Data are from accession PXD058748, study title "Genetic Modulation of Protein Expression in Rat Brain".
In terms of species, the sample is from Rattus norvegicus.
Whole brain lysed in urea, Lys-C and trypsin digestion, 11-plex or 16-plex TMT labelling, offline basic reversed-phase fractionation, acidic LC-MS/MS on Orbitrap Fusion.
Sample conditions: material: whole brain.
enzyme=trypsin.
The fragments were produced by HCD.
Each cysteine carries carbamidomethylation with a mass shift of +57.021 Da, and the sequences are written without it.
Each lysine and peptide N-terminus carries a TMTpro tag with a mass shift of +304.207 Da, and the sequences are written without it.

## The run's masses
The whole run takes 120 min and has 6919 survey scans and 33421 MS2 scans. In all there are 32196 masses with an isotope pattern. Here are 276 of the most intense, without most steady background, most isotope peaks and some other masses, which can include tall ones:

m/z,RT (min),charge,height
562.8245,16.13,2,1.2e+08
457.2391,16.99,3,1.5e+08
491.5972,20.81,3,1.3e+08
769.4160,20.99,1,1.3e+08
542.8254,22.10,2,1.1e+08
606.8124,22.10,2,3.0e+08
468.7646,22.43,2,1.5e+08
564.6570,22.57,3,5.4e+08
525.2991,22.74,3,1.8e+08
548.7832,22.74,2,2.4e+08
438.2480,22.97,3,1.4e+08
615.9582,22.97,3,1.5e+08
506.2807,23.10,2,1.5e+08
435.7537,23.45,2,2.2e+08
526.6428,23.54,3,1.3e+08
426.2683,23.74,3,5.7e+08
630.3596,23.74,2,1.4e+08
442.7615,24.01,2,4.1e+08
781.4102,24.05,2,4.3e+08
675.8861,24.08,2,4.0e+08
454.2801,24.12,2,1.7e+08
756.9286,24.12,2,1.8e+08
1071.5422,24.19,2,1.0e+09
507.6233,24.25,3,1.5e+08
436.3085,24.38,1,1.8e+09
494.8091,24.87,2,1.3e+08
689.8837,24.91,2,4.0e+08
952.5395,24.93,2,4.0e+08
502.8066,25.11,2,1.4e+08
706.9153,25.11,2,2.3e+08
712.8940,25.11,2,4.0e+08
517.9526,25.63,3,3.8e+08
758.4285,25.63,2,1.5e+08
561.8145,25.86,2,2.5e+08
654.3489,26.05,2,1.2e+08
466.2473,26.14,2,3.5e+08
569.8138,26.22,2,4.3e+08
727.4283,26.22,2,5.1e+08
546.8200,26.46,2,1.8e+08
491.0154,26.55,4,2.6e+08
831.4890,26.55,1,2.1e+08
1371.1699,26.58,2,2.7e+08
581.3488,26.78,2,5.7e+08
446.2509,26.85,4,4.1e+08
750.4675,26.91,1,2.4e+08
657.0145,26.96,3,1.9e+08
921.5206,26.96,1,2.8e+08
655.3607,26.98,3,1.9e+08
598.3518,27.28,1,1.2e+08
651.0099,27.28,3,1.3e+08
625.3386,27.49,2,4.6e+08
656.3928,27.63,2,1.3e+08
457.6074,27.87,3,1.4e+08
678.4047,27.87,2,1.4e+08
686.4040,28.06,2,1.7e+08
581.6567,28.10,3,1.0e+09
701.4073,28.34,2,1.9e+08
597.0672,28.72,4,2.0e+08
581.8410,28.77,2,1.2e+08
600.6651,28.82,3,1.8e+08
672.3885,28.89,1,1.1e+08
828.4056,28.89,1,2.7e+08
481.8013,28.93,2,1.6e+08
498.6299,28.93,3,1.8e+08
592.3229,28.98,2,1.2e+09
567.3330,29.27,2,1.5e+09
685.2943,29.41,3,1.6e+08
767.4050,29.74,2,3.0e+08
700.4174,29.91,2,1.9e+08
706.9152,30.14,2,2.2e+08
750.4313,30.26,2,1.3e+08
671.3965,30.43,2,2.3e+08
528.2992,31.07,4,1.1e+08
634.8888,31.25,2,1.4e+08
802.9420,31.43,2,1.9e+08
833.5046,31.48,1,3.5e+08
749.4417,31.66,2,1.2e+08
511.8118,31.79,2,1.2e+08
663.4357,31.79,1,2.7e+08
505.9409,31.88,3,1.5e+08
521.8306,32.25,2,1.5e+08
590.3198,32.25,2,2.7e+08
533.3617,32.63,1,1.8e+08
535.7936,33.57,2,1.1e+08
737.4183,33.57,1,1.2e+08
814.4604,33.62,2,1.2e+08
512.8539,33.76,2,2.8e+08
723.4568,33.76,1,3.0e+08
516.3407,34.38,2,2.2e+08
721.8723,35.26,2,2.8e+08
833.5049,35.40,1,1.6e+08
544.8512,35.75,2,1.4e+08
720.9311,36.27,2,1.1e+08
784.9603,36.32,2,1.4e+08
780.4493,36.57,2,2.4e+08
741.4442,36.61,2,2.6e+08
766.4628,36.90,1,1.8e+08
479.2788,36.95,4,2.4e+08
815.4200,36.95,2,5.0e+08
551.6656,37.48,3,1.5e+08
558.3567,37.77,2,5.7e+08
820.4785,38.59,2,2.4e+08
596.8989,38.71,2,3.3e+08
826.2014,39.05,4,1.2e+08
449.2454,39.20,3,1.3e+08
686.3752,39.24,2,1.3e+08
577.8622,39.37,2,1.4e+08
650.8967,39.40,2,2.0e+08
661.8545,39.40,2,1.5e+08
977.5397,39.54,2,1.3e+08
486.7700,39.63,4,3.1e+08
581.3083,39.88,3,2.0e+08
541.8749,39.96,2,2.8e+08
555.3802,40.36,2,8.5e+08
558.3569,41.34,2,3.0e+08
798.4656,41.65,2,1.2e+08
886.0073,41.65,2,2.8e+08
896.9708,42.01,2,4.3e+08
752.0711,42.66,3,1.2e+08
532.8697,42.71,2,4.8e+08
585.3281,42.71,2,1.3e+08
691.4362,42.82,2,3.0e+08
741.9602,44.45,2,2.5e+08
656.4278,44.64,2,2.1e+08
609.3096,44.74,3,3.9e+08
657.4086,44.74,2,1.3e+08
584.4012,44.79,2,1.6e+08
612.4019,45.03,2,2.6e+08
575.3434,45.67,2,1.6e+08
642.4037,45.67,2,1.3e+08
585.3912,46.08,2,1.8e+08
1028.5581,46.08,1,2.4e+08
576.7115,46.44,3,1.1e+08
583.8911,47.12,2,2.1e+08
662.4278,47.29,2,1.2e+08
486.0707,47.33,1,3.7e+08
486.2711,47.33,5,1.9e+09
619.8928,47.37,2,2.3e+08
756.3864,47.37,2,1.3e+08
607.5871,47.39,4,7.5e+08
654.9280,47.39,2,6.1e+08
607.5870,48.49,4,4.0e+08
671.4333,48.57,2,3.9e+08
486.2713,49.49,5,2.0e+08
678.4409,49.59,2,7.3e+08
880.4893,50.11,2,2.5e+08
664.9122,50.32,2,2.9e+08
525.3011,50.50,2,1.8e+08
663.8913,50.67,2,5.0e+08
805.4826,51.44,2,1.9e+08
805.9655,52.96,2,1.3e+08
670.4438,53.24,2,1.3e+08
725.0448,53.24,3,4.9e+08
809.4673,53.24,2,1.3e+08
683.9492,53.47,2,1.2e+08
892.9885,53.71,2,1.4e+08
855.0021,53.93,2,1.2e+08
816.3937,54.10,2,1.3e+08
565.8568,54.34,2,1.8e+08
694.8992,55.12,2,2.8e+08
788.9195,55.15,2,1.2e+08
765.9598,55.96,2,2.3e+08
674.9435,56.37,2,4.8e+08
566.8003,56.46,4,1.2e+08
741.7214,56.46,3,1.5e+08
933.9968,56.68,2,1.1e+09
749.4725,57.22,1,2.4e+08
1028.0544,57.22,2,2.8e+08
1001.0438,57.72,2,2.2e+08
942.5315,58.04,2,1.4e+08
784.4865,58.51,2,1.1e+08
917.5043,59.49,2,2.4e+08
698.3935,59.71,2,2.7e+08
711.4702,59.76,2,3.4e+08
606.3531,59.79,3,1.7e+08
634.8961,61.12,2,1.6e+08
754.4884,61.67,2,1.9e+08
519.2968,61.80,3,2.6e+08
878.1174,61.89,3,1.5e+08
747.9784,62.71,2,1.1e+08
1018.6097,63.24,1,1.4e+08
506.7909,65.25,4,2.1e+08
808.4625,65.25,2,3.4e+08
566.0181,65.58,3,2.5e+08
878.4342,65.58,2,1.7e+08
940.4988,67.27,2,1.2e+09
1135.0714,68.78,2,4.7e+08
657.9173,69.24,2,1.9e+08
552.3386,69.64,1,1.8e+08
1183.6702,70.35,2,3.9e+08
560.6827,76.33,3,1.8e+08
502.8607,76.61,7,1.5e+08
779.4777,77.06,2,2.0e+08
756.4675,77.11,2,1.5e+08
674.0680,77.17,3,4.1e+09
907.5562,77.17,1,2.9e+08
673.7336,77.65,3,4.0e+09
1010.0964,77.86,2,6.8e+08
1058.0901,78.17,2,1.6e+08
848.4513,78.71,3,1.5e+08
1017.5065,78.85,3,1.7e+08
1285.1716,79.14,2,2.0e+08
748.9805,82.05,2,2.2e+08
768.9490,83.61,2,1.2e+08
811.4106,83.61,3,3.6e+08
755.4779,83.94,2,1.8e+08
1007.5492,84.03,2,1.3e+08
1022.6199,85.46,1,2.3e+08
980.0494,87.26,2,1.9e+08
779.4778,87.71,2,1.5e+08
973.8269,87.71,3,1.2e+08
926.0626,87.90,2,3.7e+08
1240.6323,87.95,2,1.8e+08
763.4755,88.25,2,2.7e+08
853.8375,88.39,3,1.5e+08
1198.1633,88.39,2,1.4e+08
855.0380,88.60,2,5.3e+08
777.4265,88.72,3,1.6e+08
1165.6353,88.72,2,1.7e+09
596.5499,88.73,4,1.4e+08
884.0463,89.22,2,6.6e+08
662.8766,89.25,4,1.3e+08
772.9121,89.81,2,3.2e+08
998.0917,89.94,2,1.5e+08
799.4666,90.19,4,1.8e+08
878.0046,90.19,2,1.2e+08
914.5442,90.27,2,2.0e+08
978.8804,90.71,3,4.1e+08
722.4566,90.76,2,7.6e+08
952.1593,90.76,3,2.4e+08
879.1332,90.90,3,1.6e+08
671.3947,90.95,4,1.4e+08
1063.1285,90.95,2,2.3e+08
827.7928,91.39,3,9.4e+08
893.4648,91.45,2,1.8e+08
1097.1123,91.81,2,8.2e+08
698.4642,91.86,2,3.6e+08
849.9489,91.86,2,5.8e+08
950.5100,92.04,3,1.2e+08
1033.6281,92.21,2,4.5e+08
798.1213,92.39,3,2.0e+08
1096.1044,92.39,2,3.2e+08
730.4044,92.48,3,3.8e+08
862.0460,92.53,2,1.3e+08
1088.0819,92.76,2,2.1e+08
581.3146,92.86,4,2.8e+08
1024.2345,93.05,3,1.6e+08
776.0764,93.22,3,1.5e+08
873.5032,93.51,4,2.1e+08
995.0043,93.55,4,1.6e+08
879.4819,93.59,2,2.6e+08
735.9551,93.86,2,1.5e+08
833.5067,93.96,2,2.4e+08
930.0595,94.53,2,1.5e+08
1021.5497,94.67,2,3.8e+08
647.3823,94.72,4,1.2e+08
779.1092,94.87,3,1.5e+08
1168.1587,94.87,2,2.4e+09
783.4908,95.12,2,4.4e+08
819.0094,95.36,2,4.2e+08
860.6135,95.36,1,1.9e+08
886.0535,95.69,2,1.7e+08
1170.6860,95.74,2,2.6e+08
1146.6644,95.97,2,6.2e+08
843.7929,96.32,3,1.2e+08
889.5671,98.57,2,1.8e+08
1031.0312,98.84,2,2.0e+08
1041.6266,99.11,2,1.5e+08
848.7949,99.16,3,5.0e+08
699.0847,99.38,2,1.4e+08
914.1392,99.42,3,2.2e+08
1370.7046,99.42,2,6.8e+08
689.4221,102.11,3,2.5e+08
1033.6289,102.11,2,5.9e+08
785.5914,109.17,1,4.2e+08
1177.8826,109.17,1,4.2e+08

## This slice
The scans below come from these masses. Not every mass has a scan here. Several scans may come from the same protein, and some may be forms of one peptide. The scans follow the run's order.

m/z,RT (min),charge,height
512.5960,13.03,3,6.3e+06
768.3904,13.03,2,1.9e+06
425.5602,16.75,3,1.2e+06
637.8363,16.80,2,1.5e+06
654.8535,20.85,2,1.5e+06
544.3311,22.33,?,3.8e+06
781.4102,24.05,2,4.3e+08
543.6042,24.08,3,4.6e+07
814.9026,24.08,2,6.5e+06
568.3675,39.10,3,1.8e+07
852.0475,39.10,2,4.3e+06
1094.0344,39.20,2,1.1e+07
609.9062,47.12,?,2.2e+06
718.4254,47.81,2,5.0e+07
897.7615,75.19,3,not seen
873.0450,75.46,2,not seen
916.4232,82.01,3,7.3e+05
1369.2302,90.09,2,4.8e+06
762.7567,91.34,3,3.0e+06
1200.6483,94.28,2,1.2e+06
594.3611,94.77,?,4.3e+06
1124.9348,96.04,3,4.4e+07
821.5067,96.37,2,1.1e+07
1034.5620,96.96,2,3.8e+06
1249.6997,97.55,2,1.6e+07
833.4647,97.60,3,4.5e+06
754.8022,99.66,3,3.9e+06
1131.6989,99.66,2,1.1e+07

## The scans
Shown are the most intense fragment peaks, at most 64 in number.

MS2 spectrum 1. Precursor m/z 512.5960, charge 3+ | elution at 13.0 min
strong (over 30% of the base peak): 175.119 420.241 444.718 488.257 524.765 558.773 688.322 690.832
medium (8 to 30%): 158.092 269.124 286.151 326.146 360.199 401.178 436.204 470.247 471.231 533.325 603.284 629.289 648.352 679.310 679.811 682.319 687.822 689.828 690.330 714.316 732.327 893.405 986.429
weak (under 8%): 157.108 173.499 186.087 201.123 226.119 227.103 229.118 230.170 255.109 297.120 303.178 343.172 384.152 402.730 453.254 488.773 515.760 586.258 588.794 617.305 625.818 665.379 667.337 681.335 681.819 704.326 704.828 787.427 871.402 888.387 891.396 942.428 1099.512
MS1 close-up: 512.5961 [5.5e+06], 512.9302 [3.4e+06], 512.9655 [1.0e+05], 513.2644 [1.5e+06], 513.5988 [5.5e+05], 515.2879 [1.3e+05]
Leading candidate: DLDREDQGQR [very strong]
Peak annotations: 157.108 is y1-H2O | 158.092 is y1-NH3 | 175.119 is y1 | 186.087 is internal QG | 201.123 is internal LD-CO | 229.118 is internal LD | 286.151 is y2-NH3 | 303.178 is y2 | 343.172 is y3-NH3 | 360.199 is y3 | 401.178 is internal DRE | 402.730 is b4^2 | 420.241 is b1 | 436.204 is y7-NH3^2 | 444.718 is y7^2 | 470.247 is y4-H2O | 471.231 is y4-NH3 | 488.257 is y4 | 515.760 is b6-H2O^2 | 524.765 is b6^2 | 533.325 is b2 | 558.773 is y9^2 | 586.258 is y5-NH3 | 588.794 is b7^2 | 603.284 is y5 | 617.305 is b8^2 | 648.352 is b3 | 681.335 is b9^2 | 714.316 is y6-H2O | 732.327 is y6 | 787.427 is b4-NH3 | 871.402 is y7-NH3 | 986.429 is y8-NH3 | 1099.512 is y9-NH3

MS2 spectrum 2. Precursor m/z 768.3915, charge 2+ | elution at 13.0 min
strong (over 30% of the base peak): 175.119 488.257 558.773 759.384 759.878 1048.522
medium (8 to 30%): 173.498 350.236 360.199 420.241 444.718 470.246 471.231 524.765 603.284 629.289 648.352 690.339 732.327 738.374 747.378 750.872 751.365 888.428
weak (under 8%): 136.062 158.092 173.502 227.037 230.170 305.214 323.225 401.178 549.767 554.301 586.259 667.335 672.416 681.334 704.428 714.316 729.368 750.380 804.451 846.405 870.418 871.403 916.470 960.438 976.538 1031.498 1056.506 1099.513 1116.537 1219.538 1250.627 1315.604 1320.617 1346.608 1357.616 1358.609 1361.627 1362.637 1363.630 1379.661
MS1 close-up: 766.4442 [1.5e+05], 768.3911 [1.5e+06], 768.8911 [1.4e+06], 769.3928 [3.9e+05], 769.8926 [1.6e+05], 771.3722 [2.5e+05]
Same neutral mass as scan 1, at another charge and at about the same time. Recurring here: that scan's b9^2, y1, y3, y4, y5, y6, y7^2 and y9^2.
Leading candidate: DLDREDQGQR [very strong]
Peak annotations: 158.092 is y1-NH3 | 175.119 is y1 | 305.214 is whole tag | 360.199 is y3 | 401.178 is internal DRE | 420.241 is b1 | 444.718 is y7^2 | 470.246 is y4-H2O | 471.231 is y4-NH3 | 488.257 is y4 | 524.765 is b6^2 | 549.767 is y9-H2O^2 | 558.773 is y9^2 | 586.259 is y5-NH3 | 603.284 is y5 | 648.352 is b3 | 681.334 is b9^2 | 714.316 is y6-H2O | 732.327 is y6 | 759.384 is p-H2O^2 | 759.878 is p-NH3^2 | 804.451 is b4 | 870.418 is y7-H2O | 871.403 is y7-NH3 | 888.428 is y7 | 916.470 is b5-NH3 | 1031.498 is b6-NH3 | 1048.522 is b6 | 1099.513 is y9-NH3 | 1116.537 is y9

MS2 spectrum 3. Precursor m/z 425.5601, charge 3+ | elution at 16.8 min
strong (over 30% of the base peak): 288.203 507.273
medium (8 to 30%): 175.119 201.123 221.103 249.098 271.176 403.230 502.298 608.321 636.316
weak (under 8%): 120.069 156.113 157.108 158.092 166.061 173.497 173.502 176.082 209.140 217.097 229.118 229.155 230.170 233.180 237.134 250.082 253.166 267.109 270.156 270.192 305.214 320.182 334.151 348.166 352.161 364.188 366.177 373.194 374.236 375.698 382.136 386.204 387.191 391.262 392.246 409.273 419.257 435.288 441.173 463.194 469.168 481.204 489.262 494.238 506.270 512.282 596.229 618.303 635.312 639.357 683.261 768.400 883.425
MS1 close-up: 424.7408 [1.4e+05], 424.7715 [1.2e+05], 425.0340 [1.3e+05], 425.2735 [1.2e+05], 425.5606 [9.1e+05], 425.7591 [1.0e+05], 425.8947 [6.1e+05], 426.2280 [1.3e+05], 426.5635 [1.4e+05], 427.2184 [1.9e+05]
Leading candidate: SDEHVDIR [very strong]
Peak annotations: 157.108 is y1-H2O | 158.092 is y1-NH3 | 175.119 is y1 | 201.123 is internal DI-CO | 209.140 is internal HV-CO | 229.118 is internal DI | 237.134 is internal HV | 249.098 is internal EH-H2O | 267.109 is internal EH | 270.192 is y2-H2O | 271.176 is y2-NH3 | 288.203 is y2 | 305.214 is whole tag | 320.182 is y5^2 | 348.166 is internal EHV-H2O | 352.161 is internal HVD | 366.177 is internal EHV | 375.698 is y6-H2O^2 | 382.136 is internal DEH | 386.204 is y3-NH3 | 387.191 is b4^2 | 392.246 is b1 | 403.230 is y3 | 481.204 is internal DEHV | 489.262 is b2-H2O | 494.238 is b6^2 | 502.298 is y4 | 507.273 is b2 | 608.321 is a3 | 618.303 is b3-H2O | 636.316 is b3 | 639.357 is y5 | 768.400 is y6 | 883.425 is y7

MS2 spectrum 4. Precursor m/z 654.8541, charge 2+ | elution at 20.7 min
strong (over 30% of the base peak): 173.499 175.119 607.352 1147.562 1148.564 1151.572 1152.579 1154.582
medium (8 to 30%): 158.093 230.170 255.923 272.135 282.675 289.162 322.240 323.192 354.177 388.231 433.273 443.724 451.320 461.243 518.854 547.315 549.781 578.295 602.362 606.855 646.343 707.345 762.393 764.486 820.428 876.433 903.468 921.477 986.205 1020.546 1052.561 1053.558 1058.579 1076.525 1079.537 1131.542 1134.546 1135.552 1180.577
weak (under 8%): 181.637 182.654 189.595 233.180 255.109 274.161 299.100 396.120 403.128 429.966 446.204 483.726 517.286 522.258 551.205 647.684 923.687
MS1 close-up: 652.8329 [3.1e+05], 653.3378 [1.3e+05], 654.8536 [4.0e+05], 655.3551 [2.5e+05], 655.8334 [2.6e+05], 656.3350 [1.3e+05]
Leading candidate: QNCLTVNR [very strong]
Peak annotations: 158.093 is y1-NH3 | 175.119 is y1 | 272.135 is y2-NH3 | 289.162 is y2 | 388.231 is y3 | 433.273 is b1 | 547.315 is b2 | 602.362 is y5 | 646.343 is p-NH3^2 | 707.345 is b3 | 762.393 is y6 | 820.428 is b4 | 876.433 is y7 | 903.468 is b5-H2O | 921.477 is b5 | 1020.546 is b6

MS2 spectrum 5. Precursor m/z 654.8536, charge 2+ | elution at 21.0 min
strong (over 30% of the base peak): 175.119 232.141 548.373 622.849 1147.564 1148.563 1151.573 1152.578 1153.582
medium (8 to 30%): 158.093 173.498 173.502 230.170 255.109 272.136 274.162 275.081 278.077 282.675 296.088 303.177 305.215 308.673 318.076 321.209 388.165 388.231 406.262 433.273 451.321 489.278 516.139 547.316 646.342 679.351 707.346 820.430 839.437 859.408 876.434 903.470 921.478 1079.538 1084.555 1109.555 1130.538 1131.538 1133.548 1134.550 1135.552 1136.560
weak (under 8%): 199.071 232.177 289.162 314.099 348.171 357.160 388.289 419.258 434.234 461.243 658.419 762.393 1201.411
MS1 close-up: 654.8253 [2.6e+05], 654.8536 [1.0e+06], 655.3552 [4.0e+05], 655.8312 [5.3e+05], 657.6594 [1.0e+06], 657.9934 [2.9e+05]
The same precursor as scan 4 and at about the same time. Recurring here: scan 4's b3, b4, b5, y1, y2, y3, y6 and y7.
Leading candidate: QNCLTVNR [very strong]
Peak annotations: 158.093 is y1-NH3 | 175.119 is y1 | 272.136 is y2-NH3 | 289.162 is y2 | 305.215 is whole tag | 388.165 is internal NCL | 388.231 is y3 | 433.273 is b1 | 489.278 is y4 | 547.316 is b2 | 646.342 is p-NH3^2 | 679.351 is a3 | 707.346 is b3 | 762.393 is y6 | 820.430 is b4 | 859.408 is y7-NH3 | 876.434 is y7 | 903.470 is b5-H2O | 921.478 is b5

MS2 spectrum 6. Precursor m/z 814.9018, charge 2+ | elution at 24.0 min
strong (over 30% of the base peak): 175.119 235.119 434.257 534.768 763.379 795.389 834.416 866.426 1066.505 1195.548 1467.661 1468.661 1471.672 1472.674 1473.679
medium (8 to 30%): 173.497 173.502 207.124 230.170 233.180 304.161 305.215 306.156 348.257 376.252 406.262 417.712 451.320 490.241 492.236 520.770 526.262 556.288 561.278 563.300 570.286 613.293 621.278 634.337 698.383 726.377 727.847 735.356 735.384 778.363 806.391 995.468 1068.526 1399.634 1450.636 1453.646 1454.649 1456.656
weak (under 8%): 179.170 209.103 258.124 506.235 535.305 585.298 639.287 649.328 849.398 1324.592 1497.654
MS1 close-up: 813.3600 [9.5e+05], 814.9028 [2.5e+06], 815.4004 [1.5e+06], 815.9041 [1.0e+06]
Leading candidate: EEAEAPHAWER [very strong]
Peak annotations: 175.119 is y1 | 207.124 is internal PH-CO | 209.103 is internal HA | 235.119 is internal PH | 258.124 is internal AW | 304.161 is y2 | 305.215 is whole tag | 306.156 is internal APH | 406.262 is a1 | 434.257 is b1 | 490.241 is y3 | 492.236 is internal PHAW | 534.768 is b7^2 | 535.305 is a2 | 561.278 is y4 | 563.300 is b2 | 570.286 is b8^2 | 621.278 is internal PHAWE | 634.337 is b3 | 727.847 is b10^2 | 735.384 is a4 | 763.379 is b4 | 778.363 is y6-NH3 | 795.389 is y6 | 806.391 is p-NH3^2 | 834.416 is b5 | 849.398 is y7-NH3 | 866.426 is y7 | 995.468 is y8 | 1066.505 is y9 | 1068.526 is b7 | 1195.548 is y10

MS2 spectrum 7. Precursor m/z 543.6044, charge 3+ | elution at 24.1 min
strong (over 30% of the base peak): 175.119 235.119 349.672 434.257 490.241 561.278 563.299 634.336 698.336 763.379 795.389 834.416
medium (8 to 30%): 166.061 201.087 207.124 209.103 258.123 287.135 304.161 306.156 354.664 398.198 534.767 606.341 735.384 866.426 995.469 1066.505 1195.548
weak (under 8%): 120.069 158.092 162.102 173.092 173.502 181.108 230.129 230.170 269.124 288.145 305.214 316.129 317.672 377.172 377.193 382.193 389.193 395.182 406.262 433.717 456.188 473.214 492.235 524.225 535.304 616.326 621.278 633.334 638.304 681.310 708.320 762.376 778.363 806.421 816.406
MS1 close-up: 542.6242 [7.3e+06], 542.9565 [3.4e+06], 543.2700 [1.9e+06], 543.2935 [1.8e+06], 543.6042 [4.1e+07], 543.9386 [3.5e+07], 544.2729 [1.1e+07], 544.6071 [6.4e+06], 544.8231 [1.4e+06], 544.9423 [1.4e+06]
The same neutral mass as scan 6, in a different charge state and at about the same time. Recurring here: scan 6's y2, y3, y4, y6, y7, y8, y9 and y10.
Leading candidate: EEAEAPHAWER [very strong]
Peak annotations: 158.092 is y1-NH3 | 173.092 is internal EA-CO | 175.119 is y1 | 181.108 is internal HA-CO | 201.087 is internal EA | 207.124 is internal PH-CO | 209.103 is internal HA | 230.129 is internal AW-CO | 235.119 is internal PH | 258.123 is internal AW | 287.135 is y2-NH3 | 304.161 is y2 | 305.214 is whole tag | 306.156 is internal APH | 316.129 is internal WE | 349.672 is y5^2 | 377.193 is internal APHA | 389.193 is y6-H2O^2 | 395.182 is internal HAW | 398.198 is y6^2 | 406.262 is a1 | 433.717 is y7^2 | 434.257 is b1 | 473.214 is y3-NH3 | 490.241 is y3 | 492.235 is internal PHAW | 524.225 is internal HAWE | 534.767 is b7^2 | 535.304 is a2 | 561.278 is y4 | 563.299 is b2 | 606.341 is a3 | 616.326 is b3-H2O | 621.278 is internal PHAWE | 634.336 is b3 | 681.310 is y5-NH3 | 698.336 is y5 | 735.384 is a4 | 763.379 is b4 | 778.363 is y6-NH3 | 795.389 is y6 | 806.421 is a5 | 816.406 is b5-H2O | 834.416 is b5 | 866.426 is y7 | 995.469 is y8 | 1066.505 is y9 | 1195.548 is y10

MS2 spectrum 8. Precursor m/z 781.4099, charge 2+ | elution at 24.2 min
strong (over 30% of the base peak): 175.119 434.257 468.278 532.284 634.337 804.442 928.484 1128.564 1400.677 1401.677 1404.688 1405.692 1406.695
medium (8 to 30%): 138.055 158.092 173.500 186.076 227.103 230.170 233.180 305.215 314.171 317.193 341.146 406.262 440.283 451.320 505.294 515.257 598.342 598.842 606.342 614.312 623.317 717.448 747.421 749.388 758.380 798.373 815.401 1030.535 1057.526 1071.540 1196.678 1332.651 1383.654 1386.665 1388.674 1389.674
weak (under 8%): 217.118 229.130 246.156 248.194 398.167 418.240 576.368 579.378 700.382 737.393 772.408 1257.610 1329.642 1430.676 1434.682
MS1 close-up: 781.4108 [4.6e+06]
Leading candidate: EAELGPENTAAR [very strong]
Peak annotations: 158.092 is y1-NH3 | 175.119 is y1 | 229.130 is y2-NH3 | 246.156 is y2 | 305.215 is whole tag | 314.171 is internal AEL | 317.193 is y3 | 341.146 is internal PEN | 398.167 is internal GPEN | 406.262 is a1 | 418.240 is y4 | 434.257 is b1 | 505.294 is b2 | 515.257 is y5-NH3 | 532.284 is y5 | 606.342 is a3 | 634.337 is b3 | 747.421 is b4 | 758.380 is y7 | 772.408 is p-H2O^2 | 798.373 is y8-NH3 | 804.442 is b5 | 815.401 is y8 | 928.484 is y9 | 1030.535 is b7 | 1057.526 is y10 | 1128.564 is y11

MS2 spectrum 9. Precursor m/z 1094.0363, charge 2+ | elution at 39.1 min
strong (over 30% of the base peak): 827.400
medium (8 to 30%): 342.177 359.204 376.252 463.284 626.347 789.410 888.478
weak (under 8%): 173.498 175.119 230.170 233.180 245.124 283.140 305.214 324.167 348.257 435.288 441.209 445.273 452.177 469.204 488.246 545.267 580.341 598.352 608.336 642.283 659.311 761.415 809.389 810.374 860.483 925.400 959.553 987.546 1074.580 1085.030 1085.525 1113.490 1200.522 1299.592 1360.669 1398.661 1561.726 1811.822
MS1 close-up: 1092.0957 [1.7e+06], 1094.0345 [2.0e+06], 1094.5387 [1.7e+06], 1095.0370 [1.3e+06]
Leading candidate: ASYYVVSGNDPANGEPSR [very strong]
Peak annotations: 175.119 is y1 | 245.124 is y2-NH3 | 283.140 is internal PAN | 305.214 is whole tag | 342.177 is y3-NH3 | 348.257 is a1 | 359.204 is y3 | 376.252 is b1 | 435.288 is a2 | 445.273 is b2-H2O | 463.284 is b2 | 469.204 is internal PANGE | 488.246 is y4 | 545.267 is y5 | 598.352 is a3 | 608.336 is b3-H2O | 626.347 is b3 | 642.283 is y6-NH3 | 659.311 is y6 | 761.415 is a4 | 789.410 is b4 | 809.389 is y8-H2O | 810.374 is y8-NH3 | 827.400 is y8 | 860.483 is a5 | 888.478 is b5 | 925.400 is y9-NH3 | 959.553 is a6 | 987.546 is b6 | 1074.580 is b7 | 1085.030 is p-H2O^2 | 1085.525 is p-NH3^2 | 1113.490 is y11 | 1200.522 is y12 | 1299.592 is y13 | 1360.669 is b10 | 1398.661 is y14 | 1561.726 is y15 | 1811.822 is y17

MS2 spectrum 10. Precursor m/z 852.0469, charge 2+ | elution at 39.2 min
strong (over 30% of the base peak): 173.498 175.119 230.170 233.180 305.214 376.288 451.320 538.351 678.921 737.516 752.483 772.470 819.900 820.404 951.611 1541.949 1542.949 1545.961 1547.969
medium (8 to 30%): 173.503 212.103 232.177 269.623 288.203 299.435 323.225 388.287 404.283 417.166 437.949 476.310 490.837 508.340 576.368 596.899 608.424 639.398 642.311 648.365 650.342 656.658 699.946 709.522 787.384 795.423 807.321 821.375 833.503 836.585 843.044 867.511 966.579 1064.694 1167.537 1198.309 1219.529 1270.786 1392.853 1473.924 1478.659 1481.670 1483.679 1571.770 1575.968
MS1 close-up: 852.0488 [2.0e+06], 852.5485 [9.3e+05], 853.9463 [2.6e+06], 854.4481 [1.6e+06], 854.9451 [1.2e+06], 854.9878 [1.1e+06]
Leading candidate: KVDITSK [very strong]
Peak annotations: 305.214 is whole tag | 451.320 is y1 | 538.351 is y2 | 639.398 is y3 | 709.522 is a1 | 737.516 is b1 | 752.483 is y4 | 836.585 is b2 | 843.044 is p-H2O^2 | 867.511 is y5 | 951.611 is b3 | 966.579 is y6 | 1064.694 is b4

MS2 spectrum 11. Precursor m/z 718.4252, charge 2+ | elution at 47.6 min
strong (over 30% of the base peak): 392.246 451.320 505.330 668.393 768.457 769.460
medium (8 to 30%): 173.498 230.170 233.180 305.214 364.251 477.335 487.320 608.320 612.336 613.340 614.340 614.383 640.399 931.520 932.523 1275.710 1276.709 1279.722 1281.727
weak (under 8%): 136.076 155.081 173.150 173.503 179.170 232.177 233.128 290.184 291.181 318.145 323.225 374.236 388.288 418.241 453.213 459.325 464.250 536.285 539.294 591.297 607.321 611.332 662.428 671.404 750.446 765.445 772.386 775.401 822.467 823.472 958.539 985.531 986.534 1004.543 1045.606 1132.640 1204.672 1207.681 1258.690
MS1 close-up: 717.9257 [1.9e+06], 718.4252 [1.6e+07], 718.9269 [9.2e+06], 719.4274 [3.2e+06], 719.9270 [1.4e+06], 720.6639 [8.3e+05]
Leading candidate: SLYPGYK [very strong]
Peak annotations: 136.076 is immonium Y | 155.081 is internal PG | 305.214 is whole tag | 318.145 is internal YPG | 364.251 is a1 | 392.246 is b1 | 451.320 is y1 | 477.335 is a2 | 487.320 is b2-H2O | 505.330 is b2 | 614.383 is y2 | 640.399 is a3 | 668.393 is b3 | 671.404 is y3 | 750.446 is y4-H2O | 765.445 is b4 | 768.457 is y4 | 822.467 is b5 | 931.520 is y5 | 985.531 is b6

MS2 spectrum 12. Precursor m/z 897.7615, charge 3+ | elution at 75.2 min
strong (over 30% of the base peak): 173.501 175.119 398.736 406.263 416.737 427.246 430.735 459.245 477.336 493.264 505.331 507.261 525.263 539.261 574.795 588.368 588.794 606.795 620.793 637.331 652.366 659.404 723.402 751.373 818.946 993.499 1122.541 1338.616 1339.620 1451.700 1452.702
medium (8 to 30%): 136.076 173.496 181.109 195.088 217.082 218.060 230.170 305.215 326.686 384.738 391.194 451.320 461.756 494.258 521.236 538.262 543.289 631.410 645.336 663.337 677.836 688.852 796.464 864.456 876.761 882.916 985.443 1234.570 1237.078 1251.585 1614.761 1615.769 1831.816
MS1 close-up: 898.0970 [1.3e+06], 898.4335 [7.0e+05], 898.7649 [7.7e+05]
Leading candidate: TVM(+15.99)AHGCYLSEEELNVFSER [very strong]
Peak annotations: 136.076 is immonium Y | 175.119 is y1 | 195.088 is internal HG | 217.082 is internal SE | 218.060 is internal GC | 305.215 is whole tag | 391.194 is y3 | 406.263 is b1 | 430.735 is b5^2 | 459.245 is b6^2 | 477.336 is a2 | 505.331 is b2 | 521.236 is y4-NH3 | 538.262 is y4 | 539.261 is b7^2 | 588.368 is b3-CH4SO | 620.793 is b8^2 | 637.331 is y5 | 652.366 is b3 | 659.404 is b4-CH4SO | 723.402 is b4 | 751.373 is y6 | 796.464 is b5-CH4SO | 864.456 is y7 | 993.499 is y8 | 1122.541 is y9 | 1251.585 is y10 | 1338.616 is y11 | 1339.620 is y11 iso1 | 1451.700 is y12 | 1452.702 is y12 iso1 | 1614.761 is y13 | 1615.769 is y13 iso1 | 1831.816 is y15

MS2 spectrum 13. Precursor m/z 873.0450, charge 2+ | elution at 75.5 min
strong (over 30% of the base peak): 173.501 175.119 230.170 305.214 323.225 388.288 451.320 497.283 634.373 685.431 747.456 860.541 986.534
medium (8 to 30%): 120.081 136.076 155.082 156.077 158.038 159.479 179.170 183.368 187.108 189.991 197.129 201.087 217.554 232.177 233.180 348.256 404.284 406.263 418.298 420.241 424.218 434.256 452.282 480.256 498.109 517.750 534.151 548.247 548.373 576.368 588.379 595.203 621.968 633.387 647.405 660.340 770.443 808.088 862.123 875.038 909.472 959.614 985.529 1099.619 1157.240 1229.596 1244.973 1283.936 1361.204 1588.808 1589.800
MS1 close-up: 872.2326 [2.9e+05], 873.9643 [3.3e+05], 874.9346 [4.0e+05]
Leading candidate: TLDLLVTPHK [very strong]
Peak annotations: 305.214 is whole tag | 406.263 is b1 | 451.320 is y1 | 588.379 is y2 | 634.373 is b3 | 685.431 is y3 | 747.456 is b4 | 860.541 is b5 | 959.614 is b6

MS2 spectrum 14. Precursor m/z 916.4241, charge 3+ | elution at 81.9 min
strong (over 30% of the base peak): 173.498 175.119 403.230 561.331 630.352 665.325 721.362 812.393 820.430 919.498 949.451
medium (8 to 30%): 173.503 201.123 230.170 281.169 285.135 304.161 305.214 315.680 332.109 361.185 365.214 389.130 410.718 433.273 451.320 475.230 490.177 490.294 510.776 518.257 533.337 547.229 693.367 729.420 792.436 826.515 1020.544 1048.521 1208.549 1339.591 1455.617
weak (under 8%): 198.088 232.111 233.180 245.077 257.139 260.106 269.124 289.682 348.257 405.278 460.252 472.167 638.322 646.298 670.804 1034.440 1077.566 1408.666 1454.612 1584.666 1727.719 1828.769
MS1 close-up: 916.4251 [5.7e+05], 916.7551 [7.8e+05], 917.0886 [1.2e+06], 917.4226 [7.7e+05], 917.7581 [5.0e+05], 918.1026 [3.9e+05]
Leading candidate: QGACVVTGSEDMCVHFFDVER [very strong]
Peak annotations: 175.119 is y1 | 201.123 is internal VT | 232.111 is internal CV-CO | 245.077 is internal ED | 257.139 is internal HF-CO | 260.106 is internal CV | 285.135 is internal HF | 304.161 is y2 | 305.214 is whole tag | 332.109 is internal SED | 389.130 is internal GSED | 403.230 is y3 | 405.278 is a1 | 433.273 is b1 | 475.230 is y7^2 | 490.294 is b2 | 518.257 is y4 | 533.337 is a3 | 547.229 is internal HFFD | 561.331 is b3 | 665.325 is y5 | 693.367 is a4 | 721.362 is b4 | 792.436 is a5 | 812.393 is y6 | 820.430 is b5 | 919.498 is b6 | 949.451 is y7 | 1020.544 is b7 | 1048.521 is y8 | 1077.566 is b8 | 1208.549 is y9 | 1339.591 is y10 | 1408.666 is b11 | 1454.612 is y11 | 1455.617 is y11 iso1 | 1727.719 is y14 | 1828.769 is y15

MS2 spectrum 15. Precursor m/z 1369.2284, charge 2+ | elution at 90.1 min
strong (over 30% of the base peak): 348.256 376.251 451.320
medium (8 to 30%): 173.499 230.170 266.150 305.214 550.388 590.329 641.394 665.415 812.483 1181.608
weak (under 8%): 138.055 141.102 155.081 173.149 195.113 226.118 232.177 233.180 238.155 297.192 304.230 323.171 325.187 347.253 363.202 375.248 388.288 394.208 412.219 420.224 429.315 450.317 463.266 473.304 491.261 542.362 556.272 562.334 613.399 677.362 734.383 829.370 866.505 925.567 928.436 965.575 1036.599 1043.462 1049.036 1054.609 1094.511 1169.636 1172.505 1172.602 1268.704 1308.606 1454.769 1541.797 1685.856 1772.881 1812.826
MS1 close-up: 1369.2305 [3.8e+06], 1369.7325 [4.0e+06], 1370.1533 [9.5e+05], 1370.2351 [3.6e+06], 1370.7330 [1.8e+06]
Leading candidate: APPAPGAVSGSSGEVDELFDVK [very strong]
Peak annotations: 155.081 is internal PG | 195.113 is internal PP | 226.118 is internal APG | 266.150 is internal PPA | 305.214 is whole tag | 323.171 is internal PAPG | 325.187 is internal PGAV | 348.256 is a1 | 363.202 is internal PPAP | 376.251 is b1 | 394.208 is internal PAPGA | 412.219 is internal PGAVS | 420.224 is internal PPAPG | 451.320 is y1 | 473.304 is b2 | 491.261 is internal PPAPGA | 542.362 is a3 | 550.388 is y2 | 613.399 is a4 | 641.394 is b4 | 665.415 is y3 | 812.483 is y4 | 866.505 is b7 | 925.567 is y5 | 965.575 is b8 | 1036.599 is y6-H2O | 1049.036 is y18^2 | 1054.609 is y6 | 1169.636 is y7 | 1172.602 is y21-H2O^2 | 1181.608 is y21^2 | 1268.704 is y8 | 1454.769 is y10 | 1541.797 is y11 | 1685.856 is y13 | 1772.881 is y14

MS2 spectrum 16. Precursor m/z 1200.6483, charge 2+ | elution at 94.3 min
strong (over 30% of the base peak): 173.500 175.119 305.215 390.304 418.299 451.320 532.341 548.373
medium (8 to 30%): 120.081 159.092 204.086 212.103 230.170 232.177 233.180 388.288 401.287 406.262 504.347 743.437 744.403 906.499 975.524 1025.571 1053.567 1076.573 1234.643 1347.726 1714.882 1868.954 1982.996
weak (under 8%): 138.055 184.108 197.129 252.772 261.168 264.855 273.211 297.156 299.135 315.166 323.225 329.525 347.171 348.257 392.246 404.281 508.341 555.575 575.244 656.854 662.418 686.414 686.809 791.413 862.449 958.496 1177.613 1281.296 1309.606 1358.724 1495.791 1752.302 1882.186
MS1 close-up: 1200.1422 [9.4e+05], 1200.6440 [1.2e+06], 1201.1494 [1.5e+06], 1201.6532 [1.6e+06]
Leading candidate: LNPGGYFIGTTPNSFELIR [very strong]
Peak annotations: 120.081 is immonium F | 175.119 is y1 | 184.108 is internal NP-CO | 212.103 is internal NP | 299.135 is internal PNS | 305.215 is whole tag | 390.304 is a1 | 401.287 is y3 | 418.299 is b1 | 504.347 is a2 | 532.341 is b2 | 575.244 is internal PNSFE | 686.414 is b4 | 743.437 is b5 | 906.499 is b6 | 958.496 is y8-NH3 | 975.524 is y8 | 1025.571 is a7 | 1053.567 is b7 | 1076.573 is y9 | 1177.613 is y10 | 1234.643 is y11 | 1347.726 is y12 | 1714.882 is y15 | 1868.954 is y17 | 1982.996 is y18

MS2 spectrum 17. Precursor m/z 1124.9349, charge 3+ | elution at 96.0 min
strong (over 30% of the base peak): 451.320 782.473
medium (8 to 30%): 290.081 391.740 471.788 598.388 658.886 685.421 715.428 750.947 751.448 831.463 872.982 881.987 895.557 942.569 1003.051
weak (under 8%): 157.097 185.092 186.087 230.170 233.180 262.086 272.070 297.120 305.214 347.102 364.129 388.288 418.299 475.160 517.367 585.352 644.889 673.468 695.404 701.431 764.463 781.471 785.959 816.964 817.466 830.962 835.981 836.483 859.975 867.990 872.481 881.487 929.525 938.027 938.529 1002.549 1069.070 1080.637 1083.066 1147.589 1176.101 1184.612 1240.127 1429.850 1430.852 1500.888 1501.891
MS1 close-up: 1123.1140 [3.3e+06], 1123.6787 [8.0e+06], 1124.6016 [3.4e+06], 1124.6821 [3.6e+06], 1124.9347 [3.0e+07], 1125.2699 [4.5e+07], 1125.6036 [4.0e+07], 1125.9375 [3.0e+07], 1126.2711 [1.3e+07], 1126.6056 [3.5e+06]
Leading candidate: LVRPGDINFLACTLECEGQLPSFK [very strong]
Peak annotations: 157.097 is internal PS-CO | 185.092 is internal PS | 186.087 is internal GQ | 262.086 is internal CT | 272.070 is internal EC-H2O | 290.081 is internal EC | 305.214 is whole tag | 347.102 is internal CEG | 391.740 is y4^2 | 418.299 is b1 | 451.320 is y1 | 471.788 is b6^2 | 475.160 is internal CEGQ | 517.367 is b2 | 585.352 is b8^2 | 598.388 is y2 | 658.886 is b9^2 | 673.468 is b3 | 685.421 is y3 | 715.428 is b10^2 | 750.947 is b11^2 | 751.448 is b11^2 iso1 | 764.463 is y4-H2O | 782.473 is y4 | 830.962 is b12^2 | 831.463 is b12^2 iso1 | 872.481 is b13-H2O^2 | 872.982 is b13-H2O^2 iso1 | 881.487 is b13^2 | 881.987 is b13^2 iso1 | 895.557 is y5 | 938.027 is b14^2 | 938.529 is b14^2 iso1 | 942.569 is b6 | 1002.549 is b15^2 | 1003.051 is b15^2 iso1 | 1080.637 is y7 | 1429.850 is b10 | 1430.852 is b10 iso1 | 1500.888 is b11 | 1501.891 is b11 iso1

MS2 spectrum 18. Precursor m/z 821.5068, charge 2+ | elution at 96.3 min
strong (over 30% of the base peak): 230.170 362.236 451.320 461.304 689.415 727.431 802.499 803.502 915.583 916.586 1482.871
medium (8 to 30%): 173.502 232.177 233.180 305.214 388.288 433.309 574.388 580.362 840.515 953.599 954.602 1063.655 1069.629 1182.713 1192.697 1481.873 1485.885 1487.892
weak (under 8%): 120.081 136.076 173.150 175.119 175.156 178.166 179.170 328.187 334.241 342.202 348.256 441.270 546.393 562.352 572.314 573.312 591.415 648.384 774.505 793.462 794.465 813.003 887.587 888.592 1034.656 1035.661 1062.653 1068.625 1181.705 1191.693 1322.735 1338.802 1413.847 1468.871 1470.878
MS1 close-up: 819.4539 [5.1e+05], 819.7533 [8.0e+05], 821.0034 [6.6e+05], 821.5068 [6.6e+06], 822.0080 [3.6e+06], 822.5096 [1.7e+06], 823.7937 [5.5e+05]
Leading candidate: GVIDLIFEK [very strong]
Peak annotations: 120.081 is immonium F | 305.214 is whole tag | 328.187 is internal VID | 334.241 is a1 | 342.202 is internal IDL | 362.236 is b1 | 433.309 is a2 | 441.270 is internal VIDL | 451.320 is y1 | 461.304 is b2 | 546.393 is a3 | 562.352 is y2-H2O | 574.388 is b3 | 580.362 is y2 | 689.415 is b4 | 727.431 is y3 | 774.505 is a5 | 802.499 is b5 | 803.502 is b5 iso1 | 840.515 is y4 | 887.587 is a6 | 915.583 is b6 | 953.599 is y5 | 1034.656 is a7 | 1062.653 is b7 | 1068.625 is y6 | 1181.705 is y7 | 1191.693 is b8

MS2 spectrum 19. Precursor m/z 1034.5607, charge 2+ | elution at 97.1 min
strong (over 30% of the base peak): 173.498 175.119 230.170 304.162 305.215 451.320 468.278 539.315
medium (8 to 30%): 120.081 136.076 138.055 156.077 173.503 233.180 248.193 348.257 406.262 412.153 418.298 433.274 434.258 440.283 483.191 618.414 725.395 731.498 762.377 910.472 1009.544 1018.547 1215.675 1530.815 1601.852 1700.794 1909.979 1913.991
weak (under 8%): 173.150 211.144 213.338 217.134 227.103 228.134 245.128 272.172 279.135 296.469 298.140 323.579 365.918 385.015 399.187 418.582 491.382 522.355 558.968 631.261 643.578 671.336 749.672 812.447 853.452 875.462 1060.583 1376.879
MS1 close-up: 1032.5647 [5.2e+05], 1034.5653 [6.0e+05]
Leading candidate: YAWQGVALLPFVDER [very strong]
Peak annotations: 120.081 is immonium F | 136.076 is immonium Y | 175.119 is y1 | 228.134 is internal GVA | 304.162 is y2 | 305.215 is whole tag | 440.283 is a1 | 468.278 is b1 | 539.315 is b2 | 725.395 is b3 | 762.377 is y6 | 853.452 is b4 | 875.462 is y7 | 910.472 is b5 | 1009.544 is b6 | 1215.675 is y11

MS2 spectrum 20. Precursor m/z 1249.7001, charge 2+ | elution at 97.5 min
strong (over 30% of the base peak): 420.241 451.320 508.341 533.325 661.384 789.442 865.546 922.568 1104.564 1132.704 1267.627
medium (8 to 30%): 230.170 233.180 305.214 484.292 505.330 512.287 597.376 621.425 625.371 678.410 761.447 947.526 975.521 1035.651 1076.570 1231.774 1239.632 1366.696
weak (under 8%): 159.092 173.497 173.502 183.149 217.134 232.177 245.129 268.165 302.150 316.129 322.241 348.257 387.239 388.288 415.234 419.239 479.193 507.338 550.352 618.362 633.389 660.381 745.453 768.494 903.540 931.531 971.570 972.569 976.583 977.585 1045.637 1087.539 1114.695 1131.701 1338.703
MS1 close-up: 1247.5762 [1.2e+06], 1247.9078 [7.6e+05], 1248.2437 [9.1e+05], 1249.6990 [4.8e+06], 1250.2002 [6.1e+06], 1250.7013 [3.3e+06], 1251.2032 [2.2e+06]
Leading candidate: DIQQWEYVPLGPFLGK [very strong]
Peak annotations: 159.092 is immonium W | 217.134 is internal PF-CO | 245.129 is internal PF | 268.165 is internal PLG | 302.150 is internal GPF | 305.214 is whole tag | 316.129 is internal WE | 415.234 is internal LGPF | 420.241 is b1 | 451.320 is y1 | 479.193 is internal WEY | 505.330 is a2 | 508.341 is y2 | 512.287 is internal PLGPF | 533.325 is b2 | 621.425 is y3 | 625.371 is internal PLGPFL | 633.389 is a3 | 661.384 is b3 | 761.447 is a4 | 768.494 is y4 | 789.442 is b4 | 865.546 is y5 | 922.568 is y6 | 947.526 is a5 | 975.521 is b5 | 1035.651 is y7 | 1076.570 is a6 | 1087.539 is b6-NH3 | 1104.564 is b6 | 1132.704 is y8 | 1231.774 is y9 | 1239.632 is a7 | 1267.627 is b7 | 1338.703 is a8 | 1366.696 is b8

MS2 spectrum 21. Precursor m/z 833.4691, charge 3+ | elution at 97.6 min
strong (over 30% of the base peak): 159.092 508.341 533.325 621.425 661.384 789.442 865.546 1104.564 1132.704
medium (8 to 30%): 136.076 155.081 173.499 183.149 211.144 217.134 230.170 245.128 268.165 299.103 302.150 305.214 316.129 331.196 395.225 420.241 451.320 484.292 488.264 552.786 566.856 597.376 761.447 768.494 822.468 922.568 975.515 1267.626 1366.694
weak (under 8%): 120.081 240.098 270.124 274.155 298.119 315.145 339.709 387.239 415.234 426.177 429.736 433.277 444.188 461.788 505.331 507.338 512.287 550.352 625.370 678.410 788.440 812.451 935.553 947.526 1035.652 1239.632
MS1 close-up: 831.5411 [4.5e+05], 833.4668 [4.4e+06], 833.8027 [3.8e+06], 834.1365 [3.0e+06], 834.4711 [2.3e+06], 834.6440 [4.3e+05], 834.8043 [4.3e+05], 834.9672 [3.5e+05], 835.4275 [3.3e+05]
Same neutral mass as scan 20, at another charge and at about the same time. Shared peaks include that scan's y1, y2, y3, y4, y5, y6, y7 and y8.
Leading candidate: DIQQWEYVPLGPFLGK [very strong]
Peak annotations: 120.081 is immonium F | 136.076 is immonium Y | 155.081 is internal GP | 159.092 is immonium W | 183.149 is internal PL-CO | 211.144 is internal PL | 217.134 is internal PF-CO | 245.128 is internal PF | 268.165 is internal PLG | 298.119 is internal WE-H2O | 302.150 is internal GPF | 305.214 is whole tag | 315.145 is internal QW | 316.129 is internal WE | 415.234 is internal LGPF | 420.241 is b1 | 426.177 is internal QWE-H2O | 433.277 is y5^2 | 444.188 is internal QWE | 451.320 is y1 | 461.788 is y6^2 | 505.331 is a2 | 508.341 is y2 | 512.287 is internal PLGPF | 533.325 is b2 | 566.856 is y8^2 | 621.425 is y3 | 625.370 is internal PLGPFL | 661.384 is b3 | 761.447 is a4 | 768.494 is y4 | 789.442 is b4 | 865.546 is y5 | 922.568 is y6 | 947.526 is a5 | 975.515 is b5 | 1035.652 is y7 | 1104.564 is b6 | 1132.704 is y8 | 1239.632 is a7 | 1267.626 is b7 | 1366.694 is b8

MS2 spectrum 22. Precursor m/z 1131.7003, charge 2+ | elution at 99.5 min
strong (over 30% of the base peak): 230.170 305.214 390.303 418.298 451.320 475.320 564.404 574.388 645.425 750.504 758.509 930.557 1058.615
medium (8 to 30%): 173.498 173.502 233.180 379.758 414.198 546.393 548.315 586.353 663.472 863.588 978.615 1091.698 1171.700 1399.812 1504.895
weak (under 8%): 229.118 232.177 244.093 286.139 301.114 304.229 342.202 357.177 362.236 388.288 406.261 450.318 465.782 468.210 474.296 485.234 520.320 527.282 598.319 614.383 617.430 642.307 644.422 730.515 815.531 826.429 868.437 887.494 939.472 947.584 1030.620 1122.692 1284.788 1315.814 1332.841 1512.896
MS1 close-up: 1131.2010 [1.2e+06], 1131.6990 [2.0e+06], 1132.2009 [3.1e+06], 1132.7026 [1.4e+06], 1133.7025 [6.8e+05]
Leading candidate: IGVAIGDQILDLSVIK [very strong]
Peak annotations: 229.118 is internal LD | 244.093 is internal DQ | 286.139 is internal IGD | 301.114 is internal GDQ | 305.214 is whole tag | 342.202 is internal ILD | 357.177 is internal DQI | 390.303 is a1 | 414.198 is internal IGDQ | 418.298 is b1 | 451.320 is y1 | 475.320 is b2 | 546.393 is a3 | 564.404 is y2 | 574.388 is b3 | 617.430 is a4 | 645.425 is b4 | 663.472 is y3 | 730.515 is a5 | 750.504 is y4 | 758.509 is b5 | 815.531 is b6 | 863.588 is y5 | 930.557 is b7 | 978.615 is y6 | 1030.620 is a8 | 1058.615 is b8 | 1091.698 is y7 | 1122.692 is p-H2O^2 | 1171.700 is b9 | 1284.788 is b10 | 1315.814 is y9-NH3 | 1332.841 is y9 | 1399.812 is b11 | 1504.895 is y11 | 1512.896 is b12

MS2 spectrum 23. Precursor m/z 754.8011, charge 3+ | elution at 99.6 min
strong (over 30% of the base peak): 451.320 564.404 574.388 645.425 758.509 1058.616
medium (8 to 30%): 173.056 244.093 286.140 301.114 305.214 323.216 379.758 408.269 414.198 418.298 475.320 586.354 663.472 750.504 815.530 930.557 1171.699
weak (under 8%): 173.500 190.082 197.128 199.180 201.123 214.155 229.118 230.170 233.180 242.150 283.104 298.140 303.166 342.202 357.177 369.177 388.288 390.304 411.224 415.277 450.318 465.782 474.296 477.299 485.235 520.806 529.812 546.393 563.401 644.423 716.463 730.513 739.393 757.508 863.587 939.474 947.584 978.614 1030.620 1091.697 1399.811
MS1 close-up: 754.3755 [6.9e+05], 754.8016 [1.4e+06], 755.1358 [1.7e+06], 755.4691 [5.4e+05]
Same neutral mass as scan 22, at another charge and at about the same time. Shared peaks include scan 22's b11, y1, y2, y3, y4, y5, y6 and y7.
Leading candidate: IGVAIGDQILDLSVIK [very strong]
Peak annotations: 173.056 is internal GD | 201.123 is internal LS | 214.155 is internal QI-CO | 229.118 is internal LD | 242.150 is internal QI | 244.093 is internal DQ | 286.140 is internal IGD | 301.114 is internal GDQ | 305.214 is whole tag | 342.202 is internal ILD | 357.177 is internal DQI | 390.304 is a1 | 414.198 is internal IGDQ | 418.298 is b1 | 451.320 is y1 | 475.320 is b2 | 546.393 is a3 | 564.404 is y2 | 574.388 is b3 | 645.425 is b4 | 663.472 is y3 | 730.513 is a5 | 750.504 is y4 | 758.509 is b5 | 815.530 is b6 | 863.587 is y5 | 930.557 is b7 | 978.614 is y6 | 1030.620 is a8 | 1058.616 is b8 | 1091.697 is y7 | 1171.699 is b9 | 1399.811 is b11

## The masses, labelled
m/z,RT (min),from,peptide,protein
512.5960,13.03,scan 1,DLDREDQGQR,Map1a
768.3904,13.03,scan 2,DLDREDQGQR,Map1a
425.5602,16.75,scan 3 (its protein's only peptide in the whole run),SDEHVDIR,Bltp3b (rests on one peptide)
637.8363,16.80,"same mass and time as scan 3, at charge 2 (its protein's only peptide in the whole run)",SDEHVDIR,Bltp3b (rests on one peptide)
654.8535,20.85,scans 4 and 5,QNCLTVNR,Cacna1a
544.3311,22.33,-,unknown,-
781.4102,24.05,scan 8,EAELGPENTAAR,Map1a
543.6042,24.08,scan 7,EEAEAPHAWER,Map1a
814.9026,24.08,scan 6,EEAEAPHAWER,Map1a
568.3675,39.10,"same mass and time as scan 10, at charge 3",KVDITSK,Sh3gl1
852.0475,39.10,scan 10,KVDITSK,Sh3gl1
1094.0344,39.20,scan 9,ASYYVVSGNDPANGEPSR,Map1a
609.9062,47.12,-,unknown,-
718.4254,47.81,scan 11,SLYPGYK,Gda
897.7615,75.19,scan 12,TVM(+15.99)AHGCYLSEEELNVFSER,Gda
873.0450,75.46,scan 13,TLDLLVTPHK,Cacna1a
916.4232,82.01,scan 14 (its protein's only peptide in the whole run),QGACVVTGSEDMCVHFFDVER,Wdr13 (rests on one peptide)
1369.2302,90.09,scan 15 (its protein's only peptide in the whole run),APPAPGAVSGSSGEVDELFDVK,Cope (rests on one peptide)
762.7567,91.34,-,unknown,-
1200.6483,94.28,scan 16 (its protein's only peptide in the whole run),LNPGGYFIGTTPNSFELIR,Rnmt (rests on one peptide)
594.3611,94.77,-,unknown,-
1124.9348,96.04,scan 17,LVRPGDINFLACTLECEGQLPSFK,Penk
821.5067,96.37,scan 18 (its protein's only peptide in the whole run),GVIDLIFEK,Eif4g1 (rests on one peptide)
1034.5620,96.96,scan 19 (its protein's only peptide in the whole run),YAWQGVALLPFVDER,Xrn2 (rests on one peptide)
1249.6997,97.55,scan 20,DIQQWEYVPLGPFLGK,Fah
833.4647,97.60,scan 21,DIQQWEYVPLGPFLGK,Fah
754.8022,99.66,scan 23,IGVAIGDQILDLSVIK,Fah
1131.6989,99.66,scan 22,IGVAIGDQILDLSVIK,Fah

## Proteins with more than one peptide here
- Scans 1, 2, 6, 7, 8 and 9: 4 peptides of Microtubule-associated protein 1A (Map1a, P34926). These scans cover residues 629-640, 1402-1411, 2355-2365 and 2688-2705 of its 2774 residues.
- Scans 4, 5 and 13: 2 peptides of Voltage-dependent P/Q-type calcium channel subunit alpha-1A (Cacna1a, P54282). These scans cover residues 71-78 and 1889-1898 of its 2212 residues.
- Scans 11 and 12: 2 peptides of Guanine deaminase (Gda, Q9WTT6). These scans cover residues 253-259 and 275-294 of its 454 residues.
- Scans 20, 21, 22 and 23: 2 peptides of Fumarylacetoacetase (Fah, P25093). These scans cover residues 32-47 and 238-253 of its 419 residues.